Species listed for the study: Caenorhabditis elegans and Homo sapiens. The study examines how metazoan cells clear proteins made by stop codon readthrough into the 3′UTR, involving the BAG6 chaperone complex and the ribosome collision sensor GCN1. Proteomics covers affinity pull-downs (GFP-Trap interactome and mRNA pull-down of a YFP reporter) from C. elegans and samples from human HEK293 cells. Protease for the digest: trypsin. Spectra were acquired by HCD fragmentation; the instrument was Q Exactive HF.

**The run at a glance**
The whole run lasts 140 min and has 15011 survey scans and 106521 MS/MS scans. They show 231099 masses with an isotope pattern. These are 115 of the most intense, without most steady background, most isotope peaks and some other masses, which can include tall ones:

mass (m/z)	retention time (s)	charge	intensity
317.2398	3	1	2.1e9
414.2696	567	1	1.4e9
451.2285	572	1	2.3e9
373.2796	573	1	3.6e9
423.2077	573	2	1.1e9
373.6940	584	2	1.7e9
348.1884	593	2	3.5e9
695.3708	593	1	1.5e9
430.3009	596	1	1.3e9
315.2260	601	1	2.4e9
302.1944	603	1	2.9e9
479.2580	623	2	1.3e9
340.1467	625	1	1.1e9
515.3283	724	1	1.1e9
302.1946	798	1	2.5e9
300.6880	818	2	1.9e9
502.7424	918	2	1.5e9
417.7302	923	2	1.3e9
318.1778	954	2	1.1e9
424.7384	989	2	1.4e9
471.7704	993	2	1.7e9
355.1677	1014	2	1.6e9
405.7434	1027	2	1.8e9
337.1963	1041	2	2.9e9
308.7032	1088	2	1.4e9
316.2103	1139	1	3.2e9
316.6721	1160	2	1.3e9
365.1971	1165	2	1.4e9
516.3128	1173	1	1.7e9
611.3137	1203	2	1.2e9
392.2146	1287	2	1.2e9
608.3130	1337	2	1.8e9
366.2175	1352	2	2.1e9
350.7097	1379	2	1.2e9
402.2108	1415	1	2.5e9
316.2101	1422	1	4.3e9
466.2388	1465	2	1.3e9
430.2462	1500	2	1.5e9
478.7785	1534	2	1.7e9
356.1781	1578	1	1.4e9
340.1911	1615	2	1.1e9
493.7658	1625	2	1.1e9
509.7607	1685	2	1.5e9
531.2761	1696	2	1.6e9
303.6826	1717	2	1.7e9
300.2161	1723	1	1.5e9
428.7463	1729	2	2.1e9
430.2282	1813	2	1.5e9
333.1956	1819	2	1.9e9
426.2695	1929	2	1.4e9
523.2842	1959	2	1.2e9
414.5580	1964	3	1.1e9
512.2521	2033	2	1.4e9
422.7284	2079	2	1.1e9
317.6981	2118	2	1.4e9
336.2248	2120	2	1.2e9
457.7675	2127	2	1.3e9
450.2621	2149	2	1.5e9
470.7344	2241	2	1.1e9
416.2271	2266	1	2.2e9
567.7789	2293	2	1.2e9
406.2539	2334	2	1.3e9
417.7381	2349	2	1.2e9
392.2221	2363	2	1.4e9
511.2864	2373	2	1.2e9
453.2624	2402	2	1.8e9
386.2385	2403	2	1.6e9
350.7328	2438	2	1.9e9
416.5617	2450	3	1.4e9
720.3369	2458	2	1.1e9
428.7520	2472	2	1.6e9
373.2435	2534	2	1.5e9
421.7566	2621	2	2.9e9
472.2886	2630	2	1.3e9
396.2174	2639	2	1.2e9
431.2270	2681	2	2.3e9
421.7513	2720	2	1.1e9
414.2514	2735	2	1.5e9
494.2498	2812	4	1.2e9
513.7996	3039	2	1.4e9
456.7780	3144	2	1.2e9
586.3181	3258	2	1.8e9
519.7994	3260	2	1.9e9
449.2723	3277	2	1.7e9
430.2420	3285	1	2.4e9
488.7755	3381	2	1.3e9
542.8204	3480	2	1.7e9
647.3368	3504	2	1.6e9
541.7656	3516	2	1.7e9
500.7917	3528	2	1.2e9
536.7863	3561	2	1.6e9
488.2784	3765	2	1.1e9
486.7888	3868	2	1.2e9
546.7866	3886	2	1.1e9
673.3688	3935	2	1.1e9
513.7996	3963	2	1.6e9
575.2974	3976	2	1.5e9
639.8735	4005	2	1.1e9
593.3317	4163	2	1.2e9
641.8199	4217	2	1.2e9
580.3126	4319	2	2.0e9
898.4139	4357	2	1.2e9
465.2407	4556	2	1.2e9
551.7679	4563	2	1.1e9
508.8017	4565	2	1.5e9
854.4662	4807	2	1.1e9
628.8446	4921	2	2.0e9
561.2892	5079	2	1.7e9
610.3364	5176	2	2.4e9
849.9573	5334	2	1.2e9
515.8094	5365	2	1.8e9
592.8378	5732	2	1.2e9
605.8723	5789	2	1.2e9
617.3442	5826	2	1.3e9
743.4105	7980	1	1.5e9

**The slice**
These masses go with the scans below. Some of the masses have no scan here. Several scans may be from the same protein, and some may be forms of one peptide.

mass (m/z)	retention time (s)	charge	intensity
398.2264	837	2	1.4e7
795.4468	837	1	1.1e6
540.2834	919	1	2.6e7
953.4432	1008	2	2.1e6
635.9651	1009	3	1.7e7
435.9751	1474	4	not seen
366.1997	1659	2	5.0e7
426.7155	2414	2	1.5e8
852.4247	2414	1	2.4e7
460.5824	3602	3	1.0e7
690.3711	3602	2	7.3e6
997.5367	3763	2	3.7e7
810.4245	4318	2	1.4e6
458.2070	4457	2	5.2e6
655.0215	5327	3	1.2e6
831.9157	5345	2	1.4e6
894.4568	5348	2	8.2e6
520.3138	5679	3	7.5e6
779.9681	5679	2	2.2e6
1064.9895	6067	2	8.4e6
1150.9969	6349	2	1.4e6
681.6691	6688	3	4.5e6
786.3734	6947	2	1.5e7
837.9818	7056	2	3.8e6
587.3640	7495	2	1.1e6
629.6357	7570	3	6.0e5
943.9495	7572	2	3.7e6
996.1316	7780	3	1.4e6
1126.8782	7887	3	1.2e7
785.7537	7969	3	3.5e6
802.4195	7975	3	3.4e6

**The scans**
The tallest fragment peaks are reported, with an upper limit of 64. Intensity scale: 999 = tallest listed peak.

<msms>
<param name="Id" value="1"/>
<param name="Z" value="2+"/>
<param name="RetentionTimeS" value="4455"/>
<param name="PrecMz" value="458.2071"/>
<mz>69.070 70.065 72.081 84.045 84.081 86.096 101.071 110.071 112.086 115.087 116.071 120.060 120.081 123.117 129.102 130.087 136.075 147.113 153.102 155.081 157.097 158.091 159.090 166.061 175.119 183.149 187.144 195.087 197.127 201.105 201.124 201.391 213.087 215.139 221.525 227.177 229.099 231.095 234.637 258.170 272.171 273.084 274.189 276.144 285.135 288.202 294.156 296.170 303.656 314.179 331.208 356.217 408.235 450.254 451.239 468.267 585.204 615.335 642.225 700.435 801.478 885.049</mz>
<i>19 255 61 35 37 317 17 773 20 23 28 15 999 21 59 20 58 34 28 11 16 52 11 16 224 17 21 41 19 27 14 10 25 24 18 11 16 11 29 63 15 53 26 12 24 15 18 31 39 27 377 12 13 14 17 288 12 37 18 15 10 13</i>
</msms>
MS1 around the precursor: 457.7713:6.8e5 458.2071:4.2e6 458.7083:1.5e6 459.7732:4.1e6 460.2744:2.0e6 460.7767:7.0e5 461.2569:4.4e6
Fragment matches: y1 +R = 175.119, y2 +V = 274.189, y3 +G = 331.208, y4 +H = 468.267, y4(2+) = 234.637, b5 = 585.204, b6 +G = 642.225, y1-NH3 = 158.091, y3-NH3 = 314.179, y4-H2O = 450.254, y4-NH3 = 451.239, internal GV-CO = 129.102, internal GV = 157.097, internal HG = 195.087, internal HGV = 294.156, immonium V = 72.081, immonium E-H2O = 84.045, immonium H = 110.071, immonium R-NH3 = 112.086
Proposed peptide: EASC[Carbamidomethyl]HGVR (90%)

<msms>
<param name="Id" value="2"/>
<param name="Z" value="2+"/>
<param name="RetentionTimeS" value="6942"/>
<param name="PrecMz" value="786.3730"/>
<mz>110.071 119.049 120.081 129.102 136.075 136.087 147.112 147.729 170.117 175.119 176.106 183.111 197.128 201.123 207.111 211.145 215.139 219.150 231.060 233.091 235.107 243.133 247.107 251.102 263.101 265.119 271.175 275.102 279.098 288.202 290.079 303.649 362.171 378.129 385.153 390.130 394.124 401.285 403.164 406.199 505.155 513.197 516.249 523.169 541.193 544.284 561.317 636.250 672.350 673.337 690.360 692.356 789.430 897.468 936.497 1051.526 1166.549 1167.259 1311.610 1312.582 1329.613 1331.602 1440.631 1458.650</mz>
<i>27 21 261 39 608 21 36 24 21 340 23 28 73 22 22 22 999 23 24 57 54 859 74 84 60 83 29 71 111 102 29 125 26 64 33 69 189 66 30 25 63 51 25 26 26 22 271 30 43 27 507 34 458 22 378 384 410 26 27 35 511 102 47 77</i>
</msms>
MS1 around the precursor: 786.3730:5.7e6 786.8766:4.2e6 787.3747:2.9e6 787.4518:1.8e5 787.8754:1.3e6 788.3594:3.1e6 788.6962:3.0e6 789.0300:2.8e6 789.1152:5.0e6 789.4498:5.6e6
Fragment matches: y1 +R = 175.119, y2 +L = 288.202, y3 +L = 401.285, y4 +C[Carbamidomethyl] = 561.317, y5 +E = 690.360, y6 +V = 789.430, y7 +F = 936.497, y8 +D = 1051.526, y9 +D = 1166.549, y10 +Y = 1329.613, y11 +E = 1458.650, b2 +IE = 243.133, b3 +Y = 406.199, b5 +DD = 636.250, y2-NH3 = 271.175, y5-H2O = 672.350, y5-NH3 = 673.337, y10-H2O = 1311.610, y10-NH3 = 1312.582, a2 = 215.139, internal DD = 231.060, internal DF-CO = 235.107, internal YD-CO = 251.102, internal DF = 263.101, internal YD = 279.098, internal EC[Carbamidomethyl] = 290.079, internal DFV = 362.171, internal DDF = 378.129, internal EC[Carbamidomethyl]L-H2O = 385.153, internal YDD = 394.124, internal EC[Carbamidomethyl]L = 403.164, internal EC[Carbamidomethyl]LL = 516.249, internal EYDD = 523.169, internal YDDF = 541.193, immonium F = 120.081, immonium Y = 136.075
Proposed peptide: IEYDDFVEC[Carbamidomethyl]LLR (99%)

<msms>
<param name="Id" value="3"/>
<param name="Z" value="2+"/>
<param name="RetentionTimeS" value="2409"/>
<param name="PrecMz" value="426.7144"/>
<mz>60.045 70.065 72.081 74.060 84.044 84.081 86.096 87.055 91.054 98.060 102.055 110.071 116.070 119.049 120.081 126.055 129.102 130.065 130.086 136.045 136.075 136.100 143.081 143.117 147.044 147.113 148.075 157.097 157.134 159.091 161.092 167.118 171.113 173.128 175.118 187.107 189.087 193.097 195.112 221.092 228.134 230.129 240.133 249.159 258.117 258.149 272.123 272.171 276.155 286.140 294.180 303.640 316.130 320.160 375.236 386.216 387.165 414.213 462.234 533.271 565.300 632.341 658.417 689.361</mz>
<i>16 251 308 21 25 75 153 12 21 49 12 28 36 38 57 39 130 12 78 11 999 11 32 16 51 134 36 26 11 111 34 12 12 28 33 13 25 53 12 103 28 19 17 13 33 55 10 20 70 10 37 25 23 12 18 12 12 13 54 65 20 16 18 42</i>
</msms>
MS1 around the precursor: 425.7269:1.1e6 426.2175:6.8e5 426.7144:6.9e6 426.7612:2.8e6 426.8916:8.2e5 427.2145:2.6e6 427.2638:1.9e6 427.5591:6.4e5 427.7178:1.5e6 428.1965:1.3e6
Fragment matches: y1 +K = 147.113, y2 +E = 276.155, y3 +W = 462.234, y4 +A = 533.271, y5 +V = 632.341, y6 +G = 689.361, b2 +YG = 221.092, b3 +V = 320.160, y1-H2O = 129.102, y1-NH3 = 130.086, a2 = 193.097, internal VA-CO = 143.117, internal GV = 157.097, internal VA = 171.113, internal GVA = 228.134, internal WE = 316.130, internal AWE = 387.165, internal GVAW = 414.213, immonium V = 72.081, immonium E-H2O = 84.044, immonium K-NH3 = 84.081, immonium E = 102.055, immonium Y = 136.075, immonium W = 159.091
Proposed peptide: YGVAWEK (99%)

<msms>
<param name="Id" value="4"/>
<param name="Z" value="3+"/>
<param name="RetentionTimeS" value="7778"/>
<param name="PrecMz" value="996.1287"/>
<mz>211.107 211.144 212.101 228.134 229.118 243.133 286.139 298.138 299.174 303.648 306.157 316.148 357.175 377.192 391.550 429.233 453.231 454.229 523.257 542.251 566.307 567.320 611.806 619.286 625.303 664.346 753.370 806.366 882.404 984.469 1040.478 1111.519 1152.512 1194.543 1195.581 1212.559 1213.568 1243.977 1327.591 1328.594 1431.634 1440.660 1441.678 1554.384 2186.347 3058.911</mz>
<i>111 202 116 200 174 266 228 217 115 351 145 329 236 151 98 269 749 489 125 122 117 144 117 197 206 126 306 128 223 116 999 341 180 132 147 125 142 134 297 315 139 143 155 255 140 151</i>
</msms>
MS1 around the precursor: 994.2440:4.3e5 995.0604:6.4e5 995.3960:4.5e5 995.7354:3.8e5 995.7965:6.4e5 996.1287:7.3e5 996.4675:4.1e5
Fragment matches: y2 +MR = 306.157, y3 +A = 377.192, y5 +FT = 625.303, y6 +Q = 753.370, y7 +E = 882.404, y9 +GT = 1040.478, y10 +A = 1111.519, y11 +T = 1212.559, y12 +D = 1327.591, y13 +L = 1440.660, b2 +QV = 228.134, b3 +E = 357.175, y11-H2O = 1194.543, b2-NH3 = 211.107, y11 iso1 = 1213.568, y12 iso1 = 1328.594
Proposed peptide: QVEVDGQQC[Carbamidomethyl]M[Oxidation]LEILDTAGTEQFTAMR (90%)

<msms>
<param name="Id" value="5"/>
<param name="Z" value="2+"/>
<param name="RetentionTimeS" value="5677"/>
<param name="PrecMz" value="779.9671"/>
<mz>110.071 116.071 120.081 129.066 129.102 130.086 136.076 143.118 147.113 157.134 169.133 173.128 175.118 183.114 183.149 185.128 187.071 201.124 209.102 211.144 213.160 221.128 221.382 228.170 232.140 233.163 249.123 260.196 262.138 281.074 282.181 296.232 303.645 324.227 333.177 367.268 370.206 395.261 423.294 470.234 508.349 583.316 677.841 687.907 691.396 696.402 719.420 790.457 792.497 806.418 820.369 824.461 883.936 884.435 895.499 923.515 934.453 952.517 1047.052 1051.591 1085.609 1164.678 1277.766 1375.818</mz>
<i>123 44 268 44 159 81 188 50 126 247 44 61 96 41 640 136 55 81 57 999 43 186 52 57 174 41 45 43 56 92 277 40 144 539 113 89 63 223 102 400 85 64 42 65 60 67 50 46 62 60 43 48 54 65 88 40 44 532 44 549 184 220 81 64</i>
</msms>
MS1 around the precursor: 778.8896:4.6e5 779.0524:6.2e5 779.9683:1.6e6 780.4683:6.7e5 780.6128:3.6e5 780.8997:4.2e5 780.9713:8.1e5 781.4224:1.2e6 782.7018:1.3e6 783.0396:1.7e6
Fragment matches: y1 +K = 147.113, y2 +D = 262.138, y3 +A = 333.177, y4 +H = 470.234, y5 +I = 583.316, y6 +L = 696.402, y7 +Q = 824.461, y8 +A = 895.499, y9 +G = 952.517, y10 +V = 1051.591, y11 +I = 1164.678, y12 +L = 1277.766, y13(2+) +P = 687.907, b2 +AL = 185.128, b3 +P = 282.181, b4 +L = 395.261, b5 +I = 508.349, y1-H2O = 129.102, y1-NH3 = 130.086, a2 = 157.134, a4 = 367.268, internal LPL = 324.227, internal GAQL = 370.206, internal PLIV = 423.294, immonium H = 110.071
Proposed peptide: ALPLIVGAQLIHADK (99%)

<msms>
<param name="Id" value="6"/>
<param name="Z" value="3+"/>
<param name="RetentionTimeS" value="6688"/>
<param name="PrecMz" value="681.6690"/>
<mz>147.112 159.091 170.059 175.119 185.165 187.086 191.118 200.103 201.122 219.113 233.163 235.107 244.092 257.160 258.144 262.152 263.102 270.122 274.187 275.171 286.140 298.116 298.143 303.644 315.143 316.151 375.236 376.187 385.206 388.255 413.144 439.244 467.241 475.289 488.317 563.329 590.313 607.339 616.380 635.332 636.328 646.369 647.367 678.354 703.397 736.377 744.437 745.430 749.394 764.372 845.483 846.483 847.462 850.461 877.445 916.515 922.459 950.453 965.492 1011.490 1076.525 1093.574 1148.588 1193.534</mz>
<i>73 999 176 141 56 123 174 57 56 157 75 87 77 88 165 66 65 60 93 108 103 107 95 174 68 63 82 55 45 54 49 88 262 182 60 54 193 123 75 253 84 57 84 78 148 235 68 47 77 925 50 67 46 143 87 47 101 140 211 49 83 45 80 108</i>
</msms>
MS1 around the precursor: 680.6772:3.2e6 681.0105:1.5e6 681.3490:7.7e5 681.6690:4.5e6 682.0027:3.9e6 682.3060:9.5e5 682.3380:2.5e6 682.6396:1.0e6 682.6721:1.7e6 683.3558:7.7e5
Fragment matches: y1 +K = 147.112, y2 +Q = 275.171, y3 +L = 388.255, y4 +S = 475.289, y5 +D = 590.313, y6 +L = 703.397, y7 +F = 850.461, y8 +D = 965.492, b3 +RFY = 467.241, b5 +PA = 635.332, b6 +E = 764.372, b7 +W = 950.453, b9 +QD = 1193.534, y2-H2O = 257.160, y2-NH3 = 258.144, y9-NH3 = 1076.525, a3 = 439.244, a6 = 736.377, a7 = 922.459, internal SL = 201.122, internal DF-CO = 235.107, internal QD = 244.092, internal DF = 263.102, internal WQ = 315.143, internal LDS = 316.151, internal DFL = 376.187, immonium W = 159.091
Proposed peptide: RFYPAEWQDFLDSLQK (99%)

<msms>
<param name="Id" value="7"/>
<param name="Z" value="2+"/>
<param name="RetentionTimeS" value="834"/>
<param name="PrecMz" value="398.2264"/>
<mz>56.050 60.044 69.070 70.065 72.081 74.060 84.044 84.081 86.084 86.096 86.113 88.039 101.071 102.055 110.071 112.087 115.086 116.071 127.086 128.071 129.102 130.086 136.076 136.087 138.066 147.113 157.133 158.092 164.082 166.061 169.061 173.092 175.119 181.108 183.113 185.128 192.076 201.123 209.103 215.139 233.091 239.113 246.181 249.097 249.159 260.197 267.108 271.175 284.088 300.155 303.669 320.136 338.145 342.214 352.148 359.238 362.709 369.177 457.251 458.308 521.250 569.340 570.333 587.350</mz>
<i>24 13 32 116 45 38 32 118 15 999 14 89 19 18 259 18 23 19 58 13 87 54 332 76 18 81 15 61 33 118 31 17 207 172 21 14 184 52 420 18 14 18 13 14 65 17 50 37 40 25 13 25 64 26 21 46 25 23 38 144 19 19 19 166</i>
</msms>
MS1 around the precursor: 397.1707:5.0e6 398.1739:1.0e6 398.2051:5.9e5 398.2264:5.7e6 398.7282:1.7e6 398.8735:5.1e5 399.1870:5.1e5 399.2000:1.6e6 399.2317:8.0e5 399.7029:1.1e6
Fragment matches: y1 +R = 175.119, y3 +AL = 359.238, y4 +V = 458.308, y5 +E = 587.350, y6(2+) +H = 362.709, b2 +AH = 209.103, b3 +E = 338.145, y1-NH3 = 158.092, y2-NH3 = 271.175, y3-NH3 = 342.214, y5-H2O = 569.340, b3-H2O = 320.136, a2 = 181.108, internal AL-CO = 157.133, internal AL = 185.128, internal HE-CO = 239.113, internal HE-H2O = 249.097, internal HE = 267.108, internal EVA = 300.155, immonium V = 72.081, immonium E-H2O = 84.044, immonium L/I = 86.096, immonium E = 102.055, immonium H = 110.071, immonium R-NH3 = 112.087
Proposed peptide: AHEVALR (99%)

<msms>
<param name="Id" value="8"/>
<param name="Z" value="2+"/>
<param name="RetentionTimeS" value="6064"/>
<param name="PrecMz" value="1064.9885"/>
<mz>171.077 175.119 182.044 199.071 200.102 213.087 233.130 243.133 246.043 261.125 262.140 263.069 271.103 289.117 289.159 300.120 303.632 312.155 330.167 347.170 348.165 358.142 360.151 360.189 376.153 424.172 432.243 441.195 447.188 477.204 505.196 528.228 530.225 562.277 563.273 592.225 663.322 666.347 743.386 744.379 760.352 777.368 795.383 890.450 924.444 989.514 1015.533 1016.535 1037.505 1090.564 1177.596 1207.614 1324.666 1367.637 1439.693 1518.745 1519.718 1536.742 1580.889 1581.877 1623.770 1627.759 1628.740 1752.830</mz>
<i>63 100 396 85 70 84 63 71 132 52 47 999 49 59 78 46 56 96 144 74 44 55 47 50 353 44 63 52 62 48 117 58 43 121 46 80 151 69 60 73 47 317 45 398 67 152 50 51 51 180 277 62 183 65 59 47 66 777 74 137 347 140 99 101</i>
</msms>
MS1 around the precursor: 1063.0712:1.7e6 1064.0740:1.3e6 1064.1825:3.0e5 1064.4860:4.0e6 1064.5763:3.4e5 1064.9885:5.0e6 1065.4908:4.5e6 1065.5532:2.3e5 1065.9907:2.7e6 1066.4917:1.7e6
Fragment matches: y1 +R = 175.119, y2 +N = 289.159, y4 +C[Carbamidomethyl]L = 562.277, y5 +T = 663.322, y6 +N = 777.368, y7 +L = 890.450, y8 +V = 989.514, y9 +T = 1090.564, y10 +S = 1177.596, y11 +F = 1324.666, y12 +D = 1439.693, y13 +P = 1536.742, y14 +S = 1623.770, y15 +E = 1752.830, b2 +DM[Oxidation] = 263.069, b3 +L = 376.153, b4 +E = 505.196, b5 +S = 592.225, y13-H2O = 1518.745, y13-NH3 = 1519.718, y16-H2O(2+) = 924.444, b2-CH4SO = 199.071, b3-CH4SO = 312.155, b3-H2O = 358.142, b4-CH4SO = 441.195, b5-CH4SO = 528.228, a4 = 477.204, internal PD = 213.087, internal M[Oxidation]L-CO = 233.130, internal LE = 243.133, internal M[Oxidation]L = 261.125, internal SPD = 300.120, internal LES = 330.167, internal SPDF = 447.188
Proposed peptide: DM[Oxidation]LESPDFSTVLNTC[Carbamidomethyl]LNR with an M+1 precursor (90%)

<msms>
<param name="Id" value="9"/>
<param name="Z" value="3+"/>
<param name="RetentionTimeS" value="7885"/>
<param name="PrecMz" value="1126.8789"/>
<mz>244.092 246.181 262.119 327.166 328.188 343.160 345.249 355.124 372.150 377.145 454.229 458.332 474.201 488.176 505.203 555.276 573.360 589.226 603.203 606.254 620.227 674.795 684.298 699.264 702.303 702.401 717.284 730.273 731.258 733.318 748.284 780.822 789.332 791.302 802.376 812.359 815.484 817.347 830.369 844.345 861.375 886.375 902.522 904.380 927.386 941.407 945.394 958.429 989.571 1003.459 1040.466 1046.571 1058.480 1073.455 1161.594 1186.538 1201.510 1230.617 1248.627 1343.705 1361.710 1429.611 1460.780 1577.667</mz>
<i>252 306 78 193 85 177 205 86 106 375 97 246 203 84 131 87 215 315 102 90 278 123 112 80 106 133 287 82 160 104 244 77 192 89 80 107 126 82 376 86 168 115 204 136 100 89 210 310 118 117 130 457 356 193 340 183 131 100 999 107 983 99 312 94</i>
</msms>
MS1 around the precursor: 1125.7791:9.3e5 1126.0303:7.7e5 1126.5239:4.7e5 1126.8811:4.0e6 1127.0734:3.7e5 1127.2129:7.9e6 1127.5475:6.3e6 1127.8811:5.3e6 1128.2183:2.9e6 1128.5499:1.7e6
Fragment matches: y2 +VK = 246.181, y3 +V = 345.249, y4 +L = 458.332, y5 +D = 573.360, y6 +E = 702.401, y7 +L = 815.484, y8 +S = 902.522, y10 +GS = 1046.571, y11 +D = 1161.594, y12 +S = 1248.627, y13 +I = 1361.710, y14 +V = 1460.780, b4 = 454.229, b5 +T = 555.276, b8 +M[Oxidation]DQ = 945.394, b9 +I = 1058.480, b10 +Q = 1186.538, b12 +DQ = 1429.611, y12-H2O = 1230.617, y13-H2O = 1343.705, b6-H2O = 684.298, b8-H2O = 927.386, b9-H2O = 1040.466, internal DQ = 244.092, internal FN = 262.119, internal PQT = 327.166, internal DLV = 328.188, internal NDL = 343.160, internal QDQ = 372.150, internal QTM[Oxidation] = 377.145, internal PQTM[Oxidation] = 474.201, internal DQFN = 505.203, internal PQTM[Oxidation]D = 589.226, internal PQTM[Oxidation]DQ = 717.284
Proposed peptide: DLPQTM[Oxidation]DQIQDQFNDLVISDGSSLEDLVVK (99%)

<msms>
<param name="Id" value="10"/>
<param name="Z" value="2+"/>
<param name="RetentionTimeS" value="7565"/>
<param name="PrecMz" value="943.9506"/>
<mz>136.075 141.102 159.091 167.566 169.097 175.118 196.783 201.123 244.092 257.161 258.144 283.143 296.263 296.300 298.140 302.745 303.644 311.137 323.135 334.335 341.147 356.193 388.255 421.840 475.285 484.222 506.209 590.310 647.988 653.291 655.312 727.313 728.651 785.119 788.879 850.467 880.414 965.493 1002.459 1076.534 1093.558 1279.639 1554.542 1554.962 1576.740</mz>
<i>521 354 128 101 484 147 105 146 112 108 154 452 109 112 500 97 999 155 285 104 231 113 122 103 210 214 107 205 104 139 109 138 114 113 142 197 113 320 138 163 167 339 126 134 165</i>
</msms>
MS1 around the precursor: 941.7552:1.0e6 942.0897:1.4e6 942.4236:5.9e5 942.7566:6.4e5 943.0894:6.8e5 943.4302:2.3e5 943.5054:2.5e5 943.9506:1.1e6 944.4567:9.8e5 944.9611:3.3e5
Against scan 6, this peptide measures about 156.10 Da lighter. Shared peaks include scan 6's y3, y4, y5, y7 and y8. Moved by the same mass: that scan's b3 to 311.137 (b2 here).
Fragment matches: y3 +LQK = 388.255, y4 +S = 475.285, y5 +D = 590.310, y7 +FL = 850.467, y8 +D = 965.493, y9 +Q = 1093.558, y10 +W = 1279.639, y13 +PAE = 1576.740, y13(2+) = 788.879, b2 +FY = 311.137, y2-H2O = 257.161, y2-NH3 = 258.144, y9-NH3 = 1076.534, a2 = 283.143, internal PAE = 298.140, immonium Y = 136.075, immonium W = 159.091
Proposed peptide: FYPAEWQDFLDSLQK (99%)

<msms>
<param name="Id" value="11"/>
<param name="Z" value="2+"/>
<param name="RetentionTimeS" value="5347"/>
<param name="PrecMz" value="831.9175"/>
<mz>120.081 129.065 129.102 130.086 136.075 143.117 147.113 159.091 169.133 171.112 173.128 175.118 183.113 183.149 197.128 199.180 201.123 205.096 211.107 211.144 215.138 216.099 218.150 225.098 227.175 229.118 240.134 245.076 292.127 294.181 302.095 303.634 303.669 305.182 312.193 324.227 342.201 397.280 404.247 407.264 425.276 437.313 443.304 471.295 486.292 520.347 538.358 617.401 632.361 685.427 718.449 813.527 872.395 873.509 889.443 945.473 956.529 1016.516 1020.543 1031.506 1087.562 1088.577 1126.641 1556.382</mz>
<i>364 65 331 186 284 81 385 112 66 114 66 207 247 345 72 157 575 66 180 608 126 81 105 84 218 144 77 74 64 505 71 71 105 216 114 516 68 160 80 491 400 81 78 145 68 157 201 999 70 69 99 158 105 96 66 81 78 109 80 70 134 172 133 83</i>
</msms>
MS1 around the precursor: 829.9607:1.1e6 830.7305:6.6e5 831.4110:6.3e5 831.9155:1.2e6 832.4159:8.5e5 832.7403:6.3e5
Fragment matches: y1 +K = 147.113, y2 +A = 218.150, y3 +S = 305.182, y4 +V = 404.247, y6 +DL = 632.361, y8 +LQ = 873.509, y9 +M[Oxidation] = 1020.543, b2 +EV = 229.118, y1-H2O = 129.102, y1-NH3 = 130.086, y11-CH4SO = 1126.641, b2-H2O = 211.107, a2 = 201.123
Proposed peptide: EVEDGLM[Oxidation]LQDLVSAK (99%)

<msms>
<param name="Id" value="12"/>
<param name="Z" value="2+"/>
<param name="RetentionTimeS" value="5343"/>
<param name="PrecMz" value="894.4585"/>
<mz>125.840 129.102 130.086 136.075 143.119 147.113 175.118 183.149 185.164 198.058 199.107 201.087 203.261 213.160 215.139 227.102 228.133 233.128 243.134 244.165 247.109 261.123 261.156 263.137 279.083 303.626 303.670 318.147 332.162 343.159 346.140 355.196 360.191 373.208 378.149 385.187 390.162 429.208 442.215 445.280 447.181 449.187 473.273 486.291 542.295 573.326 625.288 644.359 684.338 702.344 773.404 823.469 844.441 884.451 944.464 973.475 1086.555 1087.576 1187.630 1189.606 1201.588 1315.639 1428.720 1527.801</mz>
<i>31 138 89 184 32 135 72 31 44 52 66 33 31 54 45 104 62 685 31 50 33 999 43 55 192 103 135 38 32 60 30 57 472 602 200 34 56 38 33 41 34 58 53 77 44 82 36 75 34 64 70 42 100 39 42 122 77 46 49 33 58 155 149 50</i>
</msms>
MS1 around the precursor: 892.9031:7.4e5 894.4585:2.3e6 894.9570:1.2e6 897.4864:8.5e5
Fragment matches: y1 +K = 147.113, y3 +PE = 373.208, y4 +L = 486.291, y5 +S = 573.326, y6 +A = 644.359, y7 +E = 773.404, y8 +A = 844.441, y9 +E = 973.475, y10 +L = 1086.555, y11 +D = 1201.588, y12 +N = 1315.639, y13 +L = 1428.720, y14 +V = 1527.801, b2 +PY = 261.123, b3 +V = 360.191, b4 +L = 473.273, b6 +ND = 702.344, b8 +LE = 944.464, y1-H2O = 129.102, y1-NH3 = 130.086, y3-H2O = 355.196, b6-H2O = 684.338, a2 = 233.128, a4 = 445.280, internal VL-CO = 185.164, internal PE-CO = 199.107, internal EA = 201.087, internal VL = 213.160, internal LE-CO = 215.139, internal PE = 227.102, internal LN = 228.133, internal LE = 243.134, internal YV = 263.137, internal LND = 343.159, immonium Y = 136.075
Proposed peptide: PYVLNDLEAEASLPEK (99%)

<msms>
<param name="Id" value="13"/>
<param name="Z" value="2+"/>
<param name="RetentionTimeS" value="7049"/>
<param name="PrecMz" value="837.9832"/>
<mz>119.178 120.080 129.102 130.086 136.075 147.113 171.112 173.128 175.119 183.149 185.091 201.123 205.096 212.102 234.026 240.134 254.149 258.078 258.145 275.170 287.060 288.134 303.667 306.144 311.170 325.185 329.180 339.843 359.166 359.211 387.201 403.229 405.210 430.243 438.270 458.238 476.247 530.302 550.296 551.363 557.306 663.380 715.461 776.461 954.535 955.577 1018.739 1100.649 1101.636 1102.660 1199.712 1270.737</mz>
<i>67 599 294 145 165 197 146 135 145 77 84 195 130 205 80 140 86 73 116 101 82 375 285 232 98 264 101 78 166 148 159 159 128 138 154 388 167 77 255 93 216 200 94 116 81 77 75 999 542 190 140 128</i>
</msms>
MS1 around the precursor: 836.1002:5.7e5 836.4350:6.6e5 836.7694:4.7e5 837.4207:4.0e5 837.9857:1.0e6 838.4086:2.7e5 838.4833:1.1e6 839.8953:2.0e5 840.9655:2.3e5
Fragment matches: y1 +K = 147.113, y3 +GA = 275.170, y4 +Q = 403.229, y5 +F = 550.296, y6 +L = 663.380, y7 +L = 776.461, y10 +PNI = 1100.649, y11 +V = 1199.712, y12 +A = 1270.737, b2 +FG = 205.096, b3 +T = 306.144, b4 +V = 405.210, b5 +A = 476.247, y1-H2O = 129.102, y1-NH3 = 130.086, y2-NH3 = 201.123, y3-NH3 = 258.145, b3-H2O = 288.134, b4-H2O = 387.201, b5-H2O = 458.238, b6-H2O = 557.306, internal VA = 171.112, internal PN = 212.102, internal VPN = 311.170, internal PNI = 325.185, internal GTVA = 329.180, internal PNIL = 438.270, immonium F = 120.080
Proposed peptide: FGTVAVPNILLFQGAK (99%)

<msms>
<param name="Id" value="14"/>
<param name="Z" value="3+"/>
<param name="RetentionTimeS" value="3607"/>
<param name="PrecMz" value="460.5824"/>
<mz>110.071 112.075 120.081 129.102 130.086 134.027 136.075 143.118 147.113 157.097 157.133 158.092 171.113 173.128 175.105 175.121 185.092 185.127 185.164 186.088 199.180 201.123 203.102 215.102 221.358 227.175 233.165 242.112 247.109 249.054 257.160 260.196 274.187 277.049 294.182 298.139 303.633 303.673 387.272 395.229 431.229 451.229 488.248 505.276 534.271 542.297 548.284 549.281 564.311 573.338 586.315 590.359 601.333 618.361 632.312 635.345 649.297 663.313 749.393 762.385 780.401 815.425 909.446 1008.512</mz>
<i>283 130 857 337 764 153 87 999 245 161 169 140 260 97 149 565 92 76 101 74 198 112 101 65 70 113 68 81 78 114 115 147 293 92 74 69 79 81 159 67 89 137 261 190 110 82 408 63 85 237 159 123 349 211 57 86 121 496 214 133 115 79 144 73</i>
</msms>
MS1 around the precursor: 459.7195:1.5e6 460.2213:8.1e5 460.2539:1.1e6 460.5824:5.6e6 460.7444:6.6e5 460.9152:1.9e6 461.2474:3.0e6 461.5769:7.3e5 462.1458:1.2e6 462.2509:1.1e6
Fragment matches: y1 +R = 175.121, y2 +V = 274.187, y6 = 762.385, y9(2+) +FGT = 534.271, b6 = 618.361, b7 +M = 749.393, y1-NH3 = 158.092, y2-NH3 = 257.160, b6-NH3 = 601.333, immonium F = 120.081
Proposed peptide: KALFGTMVEEVR (90%)
Further peaks fit a co-eluting peptide: TTGIVETHFTFK, 3+, precursor 460.91. Ions: y1 = 147.113, b2 = 203.102, y2 = 294.182, y3 = 395.229, y4 = 542.297, y6 = 780.401, y7 = 909.446, y8 = 1008.512

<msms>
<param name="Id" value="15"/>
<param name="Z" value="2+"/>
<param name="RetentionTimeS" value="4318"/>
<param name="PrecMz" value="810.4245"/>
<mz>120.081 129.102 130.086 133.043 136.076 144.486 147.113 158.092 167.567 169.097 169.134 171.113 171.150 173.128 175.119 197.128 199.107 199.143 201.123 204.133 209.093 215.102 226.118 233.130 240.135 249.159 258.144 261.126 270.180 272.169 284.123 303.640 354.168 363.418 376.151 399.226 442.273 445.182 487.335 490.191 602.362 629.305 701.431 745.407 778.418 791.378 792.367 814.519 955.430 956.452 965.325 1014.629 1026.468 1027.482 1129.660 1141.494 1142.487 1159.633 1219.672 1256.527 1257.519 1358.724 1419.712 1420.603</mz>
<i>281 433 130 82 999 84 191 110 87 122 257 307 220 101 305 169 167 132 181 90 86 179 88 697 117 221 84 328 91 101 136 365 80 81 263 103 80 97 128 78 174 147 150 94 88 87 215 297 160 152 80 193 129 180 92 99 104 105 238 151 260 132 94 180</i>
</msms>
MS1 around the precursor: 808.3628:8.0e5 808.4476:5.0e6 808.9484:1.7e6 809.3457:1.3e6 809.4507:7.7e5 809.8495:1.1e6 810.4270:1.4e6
Fragment matches: y1 +K = 147.113, y4 +AIR = 487.335, y5 +D = 602.362, y6 +V = 701.431, y7 +L = 814.519, y9 +SI = 1014.629, y10 +D = 1129.660, y12 +DN = 1358.724, b2 +M[Oxidation]L = 261.126, b3 +D = 376.151, b4 +N = 490.191, y1-H2O = 129.102, y1-NH3 = 130.086, b2-CH4SO = 197.128, a2 = 233.130, internal LVDA = 399.226
Proposed peptide: M[Oxidation]LDNDSILVDAIRK with an M+1 precursor (99%)

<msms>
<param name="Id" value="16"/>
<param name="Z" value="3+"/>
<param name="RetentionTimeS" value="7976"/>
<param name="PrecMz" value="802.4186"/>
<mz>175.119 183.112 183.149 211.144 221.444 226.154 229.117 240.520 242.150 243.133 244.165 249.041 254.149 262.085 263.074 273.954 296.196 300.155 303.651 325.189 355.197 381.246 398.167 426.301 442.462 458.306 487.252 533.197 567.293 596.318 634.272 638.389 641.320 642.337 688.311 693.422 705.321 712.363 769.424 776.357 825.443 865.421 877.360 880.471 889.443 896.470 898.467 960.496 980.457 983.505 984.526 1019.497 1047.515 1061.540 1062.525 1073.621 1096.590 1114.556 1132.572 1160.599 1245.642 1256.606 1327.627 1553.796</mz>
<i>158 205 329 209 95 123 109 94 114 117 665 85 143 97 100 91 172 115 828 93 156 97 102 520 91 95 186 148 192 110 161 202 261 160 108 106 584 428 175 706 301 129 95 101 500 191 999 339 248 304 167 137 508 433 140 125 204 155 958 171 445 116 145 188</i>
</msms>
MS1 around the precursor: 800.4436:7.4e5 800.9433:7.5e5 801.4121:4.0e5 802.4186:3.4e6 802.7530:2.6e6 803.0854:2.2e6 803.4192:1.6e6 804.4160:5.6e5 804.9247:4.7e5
Fragment matches: y2 +PK = 244.165, y4 +NE = 487.252, y6 +AM[Oxidation] = 705.321, y7 +A = 776.357, y8 +I = 889.443, y9 +A = 960.496, y10 +S = 1047.515, y11 +L = 1160.599, b2 +PL = 211.144, b4 +LG = 381.246, b7 +GSL = 638.389, b8 +M = 769.424, b9 +E = 898.467, b10 +Y = 1061.540, b11 +A = 1132.572, b12 +I = 1245.642, y2-H2O = 226.154, y3-H2O = 355.197, y7-CH4SO = 712.363, y8-CH4SO = 825.443, b9-H2O = 880.471, b11-H2O = 1114.556, a2 = 183.149, internal M[Oxidation]N = 262.085
Proposed peptide: PLLGGSLMEYAILSAIAAM[Oxidation]NEPK (99%)

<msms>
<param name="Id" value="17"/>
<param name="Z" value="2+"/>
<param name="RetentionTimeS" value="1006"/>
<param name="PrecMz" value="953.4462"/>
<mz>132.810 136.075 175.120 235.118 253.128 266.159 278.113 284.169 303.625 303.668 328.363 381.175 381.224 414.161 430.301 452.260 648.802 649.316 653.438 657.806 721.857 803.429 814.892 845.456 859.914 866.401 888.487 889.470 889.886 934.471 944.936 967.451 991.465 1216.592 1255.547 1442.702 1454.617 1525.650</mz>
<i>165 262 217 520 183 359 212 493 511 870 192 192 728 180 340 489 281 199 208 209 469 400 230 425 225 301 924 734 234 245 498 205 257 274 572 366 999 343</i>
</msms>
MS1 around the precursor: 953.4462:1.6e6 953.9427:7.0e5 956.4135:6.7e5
Fragment matches: y2 +HK = 284.169, y3 +P = 381.224, y4 +A = 452.260, y12 = 1442.702, y12(2+) = 721.857, y14(2+) +GE = 814.892, b2 +YN = 278.113, b12 = 1454.617, b13 +A = 1525.650, y2-H2O = 266.159, p-NH3(2+) = 944.936, immonium Y = 136.075
Proposed peptide: YNGEPEHIERNDAPHK (90%)

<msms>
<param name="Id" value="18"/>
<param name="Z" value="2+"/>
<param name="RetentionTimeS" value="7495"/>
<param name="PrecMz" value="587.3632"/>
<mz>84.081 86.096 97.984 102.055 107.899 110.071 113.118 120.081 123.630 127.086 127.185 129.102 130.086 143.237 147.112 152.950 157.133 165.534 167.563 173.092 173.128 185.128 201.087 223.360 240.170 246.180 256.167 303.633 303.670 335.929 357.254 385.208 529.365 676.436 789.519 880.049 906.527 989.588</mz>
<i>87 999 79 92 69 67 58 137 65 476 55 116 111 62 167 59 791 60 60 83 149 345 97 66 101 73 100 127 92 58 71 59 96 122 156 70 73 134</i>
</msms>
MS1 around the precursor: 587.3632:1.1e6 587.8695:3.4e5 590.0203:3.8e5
Fragment matches: y1 +K = 147.112, y2 +V = 246.180, y5 +GLL = 529.365, y6 +F = 676.436, y7 +L = 789.519, y9 +AE = 989.588, b2 +AL = 185.128, b3 +A = 256.167, b4 +E = 385.208, y1-H2O = 129.102, y1-NH3 = 130.086, a2 = 157.133, internal AE-CO = 173.092, internal AE = 201.087, immonium K-NH3 = 84.081, immonium L/I = 86.096, immonium E = 102.055, immonium F = 120.081
Proposed peptide: ALAELFGLLVK (99%)

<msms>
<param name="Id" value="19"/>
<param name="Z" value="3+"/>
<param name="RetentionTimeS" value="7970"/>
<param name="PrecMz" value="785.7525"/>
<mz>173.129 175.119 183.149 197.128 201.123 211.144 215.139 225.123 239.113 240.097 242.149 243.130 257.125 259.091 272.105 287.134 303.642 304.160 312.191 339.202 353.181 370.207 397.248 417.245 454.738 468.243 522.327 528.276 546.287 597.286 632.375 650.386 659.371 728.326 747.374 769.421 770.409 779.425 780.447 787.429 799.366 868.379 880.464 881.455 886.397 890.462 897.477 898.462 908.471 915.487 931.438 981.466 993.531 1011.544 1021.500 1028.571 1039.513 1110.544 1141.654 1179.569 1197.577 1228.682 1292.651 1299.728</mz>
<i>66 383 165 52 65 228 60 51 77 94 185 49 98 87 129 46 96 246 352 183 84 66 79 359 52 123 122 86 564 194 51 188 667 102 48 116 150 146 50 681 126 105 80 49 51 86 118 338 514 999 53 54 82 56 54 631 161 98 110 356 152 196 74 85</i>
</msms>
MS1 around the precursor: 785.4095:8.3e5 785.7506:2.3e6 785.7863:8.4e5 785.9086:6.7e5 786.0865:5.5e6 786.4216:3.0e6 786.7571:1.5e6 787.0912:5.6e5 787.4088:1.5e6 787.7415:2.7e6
Fragment matches: y1 +R = 175.119, y2 +E = 304.160, y3 +I = 417.245, y4 +E = 546.287, y5 +I = 659.371, y6 +Q = 787.429, y7 +Q = 915.487, y8 +L = 1028.571, y9 +L = 1141.654, y10 +S = 1228.682, y11 +A = 1299.728, b2 +PL = 211.144, b3 +T = 312.191, b5 +PL = 522.327, b6 +Q = 650.386, b7 +E = 779.425, b8 +E = 908.471, y2-NH3 = 287.134, y4-H2O = 528.276, y6-H2O = 769.421, y6-NH3 = 770.409, y7-H2O = 897.477, y7-NH3 = 898.462, y8-NH3 = 1011.544, b6-H2O = 632.375, b8-H2O = 890.462, a2 = 183.149, internal SL-CO = 173.129, internal LT-H2O = 197.128, internal SL = 201.123, internal LT = 215.139, internal LQ = 242.149, internal QQ = 257.125, internal EE = 259.091, internal PLQ = 339.202, internal LQQ = 370.207, internal PLQE = 468.243, internal PLQEE = 597.286
Proposed peptide: PLTPLQEEM[Oxidation]ASLLQQIEIER with an M+1 precursor (90%)

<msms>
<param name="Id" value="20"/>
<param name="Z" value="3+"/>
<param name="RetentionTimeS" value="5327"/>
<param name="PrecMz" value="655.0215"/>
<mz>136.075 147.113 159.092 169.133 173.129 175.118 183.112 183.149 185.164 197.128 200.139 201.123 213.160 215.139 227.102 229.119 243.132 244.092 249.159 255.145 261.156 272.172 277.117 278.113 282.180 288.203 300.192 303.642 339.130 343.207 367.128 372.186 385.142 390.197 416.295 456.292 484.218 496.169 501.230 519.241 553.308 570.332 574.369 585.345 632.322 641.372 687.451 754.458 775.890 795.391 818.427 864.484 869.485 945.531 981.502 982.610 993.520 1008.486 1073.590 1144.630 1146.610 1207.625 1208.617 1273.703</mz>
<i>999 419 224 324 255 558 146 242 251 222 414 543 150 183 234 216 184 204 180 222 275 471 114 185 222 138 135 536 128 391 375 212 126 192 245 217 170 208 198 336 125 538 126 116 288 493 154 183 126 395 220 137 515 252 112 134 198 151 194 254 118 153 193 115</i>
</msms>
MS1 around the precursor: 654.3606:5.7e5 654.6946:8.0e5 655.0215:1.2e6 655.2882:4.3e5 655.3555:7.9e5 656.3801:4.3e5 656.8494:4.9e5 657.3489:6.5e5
Fragment matches: y1 +K = 147.113, y3 +LR = 416.295, y5 +SA = 574.369, y6 +L = 687.451, y8 +EE = 945.531, y9 +Q = 1073.590, y10 +A = 1144.630, y13(2+) +YNE = 775.890, b2 +LS = 201.123, b3 +V = 300.192, y3-NH3(2+) = 200.139, b2-H2O = 183.112, b3-H2O = 282.180, a2 = 173.129, immonium Y = 136.075
Proposed peptide: LSVLYNEAQEELSALRK (99%)

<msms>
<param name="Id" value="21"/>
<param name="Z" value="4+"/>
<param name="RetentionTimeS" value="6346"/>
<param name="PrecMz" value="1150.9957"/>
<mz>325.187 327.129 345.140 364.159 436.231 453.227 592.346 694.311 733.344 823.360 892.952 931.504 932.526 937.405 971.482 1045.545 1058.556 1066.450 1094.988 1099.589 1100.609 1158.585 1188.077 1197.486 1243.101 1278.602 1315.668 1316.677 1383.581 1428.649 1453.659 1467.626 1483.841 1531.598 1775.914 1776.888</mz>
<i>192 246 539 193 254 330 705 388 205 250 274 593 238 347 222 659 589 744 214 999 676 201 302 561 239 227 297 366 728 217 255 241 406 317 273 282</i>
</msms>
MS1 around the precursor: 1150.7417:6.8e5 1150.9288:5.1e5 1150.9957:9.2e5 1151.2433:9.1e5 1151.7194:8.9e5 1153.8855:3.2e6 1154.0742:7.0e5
Fragment matches: y3 +FNR = 436.231, y5 +EE = 694.311, y6 +E = 823.360, y7 +N = 937.405, y8 +E = 1066.450, y9 +M = 1197.486, y10 +W = 1383.581, b27(2+) = 1453.659, b4-H2O = 345.140, internal DNP = 327.129
Proposed peptide: SSTSPSIINEDVIINGHSHEDDNPFAEYM[Oxidation]WMENEEEFNR with an M+2 precursor (55%)

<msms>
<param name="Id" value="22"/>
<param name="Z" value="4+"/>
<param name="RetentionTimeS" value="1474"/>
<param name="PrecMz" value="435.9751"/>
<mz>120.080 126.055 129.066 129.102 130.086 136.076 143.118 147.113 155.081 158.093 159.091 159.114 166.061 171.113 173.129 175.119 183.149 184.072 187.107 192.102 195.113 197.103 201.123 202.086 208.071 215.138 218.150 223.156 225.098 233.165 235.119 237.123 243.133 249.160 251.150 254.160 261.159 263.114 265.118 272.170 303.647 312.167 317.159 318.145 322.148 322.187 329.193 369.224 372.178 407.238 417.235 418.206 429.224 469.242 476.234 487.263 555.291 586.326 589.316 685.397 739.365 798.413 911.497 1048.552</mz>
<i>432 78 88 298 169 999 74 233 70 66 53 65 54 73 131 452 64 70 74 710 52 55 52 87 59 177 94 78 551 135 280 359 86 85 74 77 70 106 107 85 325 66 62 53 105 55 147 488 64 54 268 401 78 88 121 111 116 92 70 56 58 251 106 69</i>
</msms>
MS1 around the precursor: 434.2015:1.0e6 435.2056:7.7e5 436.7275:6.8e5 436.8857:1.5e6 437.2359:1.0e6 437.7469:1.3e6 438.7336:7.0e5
Fragment matches: y2 +RP = 272.170, y3 +P = 369.224, y5 +GE = 555.291, y7 +GK[Carboxymethyl] = 798.413, y8 +I = 911.497, y9 +H = 1048.552, b2 +YT = 265.118, y2-H2O = 254.160, a2 = 237.123, internal PHH = 372.178, internal PPPH = 429.224, immonium Y = 136.076
Proposed peptide: YTPPPHHIGK[Carboxymethyl]GEPRP (75%)

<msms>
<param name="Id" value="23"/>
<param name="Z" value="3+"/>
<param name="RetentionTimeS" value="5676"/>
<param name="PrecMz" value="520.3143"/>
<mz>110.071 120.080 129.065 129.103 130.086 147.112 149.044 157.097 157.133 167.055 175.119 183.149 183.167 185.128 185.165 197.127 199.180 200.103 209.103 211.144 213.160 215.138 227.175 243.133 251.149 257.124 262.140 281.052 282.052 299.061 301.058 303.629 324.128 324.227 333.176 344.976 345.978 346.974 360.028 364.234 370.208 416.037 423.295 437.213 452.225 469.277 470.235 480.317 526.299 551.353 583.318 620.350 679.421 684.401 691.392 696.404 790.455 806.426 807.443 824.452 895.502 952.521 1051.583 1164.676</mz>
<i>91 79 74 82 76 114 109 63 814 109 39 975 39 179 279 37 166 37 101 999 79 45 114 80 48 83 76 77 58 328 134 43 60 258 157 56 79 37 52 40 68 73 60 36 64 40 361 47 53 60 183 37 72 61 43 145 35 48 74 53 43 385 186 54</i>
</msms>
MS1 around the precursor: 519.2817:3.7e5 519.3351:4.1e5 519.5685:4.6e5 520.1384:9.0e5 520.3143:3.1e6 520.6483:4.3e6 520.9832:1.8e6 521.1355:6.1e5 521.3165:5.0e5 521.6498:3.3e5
Same neutral mass as scan 5, in a different charge state and at about the same time. The peaks in common include scan 5's y4, y5, y6, y7, y8, y9, y10 and y11.
Fragment matches: y1 +K = 147.112, y2 +D = 262.140, y3 +A = 333.176, y4 +H = 470.235, y5 +I = 583.318, y6 +L = 696.404, y7 +Q = 824.452, y8 +A = 895.502, y9 +G = 952.521, y10 +V = 1051.583, y10(2+) = 526.299, y11 +I = 1164.676, b2 +AL = 185.128, y1-H2O = 129.103, y1-NH3 = 130.086, y4-H2O = 452.225, y7-NH3 = 807.443, a2 = 157.133, internal GAQ = 257.124, internal HAD = 324.128, internal LPL = 324.227, internal LIH = 364.234, internal GAQL = 370.208, internal PLIV = 423.295, internal IHAD = 437.213, internal PLIVG = 480.317, internal PLIVGA = 551.353, immonium H = 110.071
Proposed peptide: ALPLIVGAQLIHADK (99%)

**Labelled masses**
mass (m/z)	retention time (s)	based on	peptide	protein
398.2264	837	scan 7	AHEVALR	C15orf61
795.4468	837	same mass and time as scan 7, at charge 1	AHEVALR	C15orf61
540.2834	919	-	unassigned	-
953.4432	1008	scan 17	YNGEPEHIERNDAPHK	LBR
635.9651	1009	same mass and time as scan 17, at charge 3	YNGEPEHIERNDAPHK	LBR
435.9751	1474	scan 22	YTPPPHHIGK[Carboxymethyl]GEPRP (uncertain)	NDUFS5, if the peptide is right
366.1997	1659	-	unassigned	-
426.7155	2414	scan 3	YGVAWEK	LBR
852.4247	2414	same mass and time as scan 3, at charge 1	YGVAWEK	LBR
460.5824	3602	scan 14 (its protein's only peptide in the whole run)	KALFGTMVEEVR	MMEL1 (rests on one peptide)
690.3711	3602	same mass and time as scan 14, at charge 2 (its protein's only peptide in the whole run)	KALFGTMVEEVR	MMEL1 (rests on one peptide)
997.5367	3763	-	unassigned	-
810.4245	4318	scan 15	M[Oxidation]LDNDSILVDAIRK with an M+1 precursor	CNOT3
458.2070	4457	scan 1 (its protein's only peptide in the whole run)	EASC[Carbamidomethyl]HGVR	ESR2 (rests on one peptide)
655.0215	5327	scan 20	LSVLYNEAQEELSALRK	CEP135
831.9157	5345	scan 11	EVEDGLM[Oxidation]LQDLVSAK	MCM3AP
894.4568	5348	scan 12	PYVLNDLEAEASLPEK	NOP16
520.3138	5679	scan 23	ALPLIVGAQLIHADK	HP1BP3
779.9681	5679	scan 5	ALPLIVGAQLIHADK	HP1BP3
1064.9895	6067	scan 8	DM[Oxidation]LESPDFSTVLNTC[Carbamidomethyl]LNR with an M+1 precursor	PEX3
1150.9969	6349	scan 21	SSTSPSIINEDVIINGHSHEDDNPFAEYM[Oxidation]WMENEEEFNR with an M+2 precursor (uncertain)	PAIP2, if the peptide is right
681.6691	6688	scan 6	RFYPAEWQDFLDSLQK	NOP16
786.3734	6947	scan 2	IEYDDFVEC[Carbamidomethyl]LLR	NDUFS5
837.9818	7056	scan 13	FGTVAVPNILLFQGAK	TXNDC15
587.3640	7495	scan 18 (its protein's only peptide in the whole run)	ALAELFGLLVK	HUWE1 (rests on one peptide)
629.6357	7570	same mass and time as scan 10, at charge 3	FYPAEWQDFLDSLQK	NOP16
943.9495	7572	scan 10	FYPAEWQDFLDSLQK	NOP16
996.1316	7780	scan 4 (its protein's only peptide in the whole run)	QVEVDGQQC[Carbamidomethyl]M[Oxidation]LEILDTAGTEQFTAMR	rap-1 (rests on one peptide)
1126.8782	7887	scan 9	DLPQTM[Oxidation]DQIQDQFNDLVISDGSSLEDLVVK	PAIP2
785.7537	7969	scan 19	PLTPLQEEM[Oxidation]ASLLQQIEIER with an M+1 precursor	MRPL46
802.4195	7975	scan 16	PLLGGSLMEYAILSAIAAM[Oxidation]NEPK	HP1BP3

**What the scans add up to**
- Scans 3 and 17: 2 peptides of Delta(14)-sterol reductase LBR (LBR, Q14739, Homo sapiens). These scans cover residues 132-147 and 595-601 of its 615 residues.
- Scans 5, 16 and 23: 2 peptides of Heterochromatin protein 1-binding protein 3 (HP1BP3, Q5SSJ5, Homo sapiens). These scans cover residues 15-29 and 335-357 of its 553 residues.
- Scans 6, 10 and 12: 3 peptides of Nucleolar protein 16 (NOP16, Q9Y3C1, Homo sapiens). These scans cover residues 91-106 and 157-172 of its 178 residues.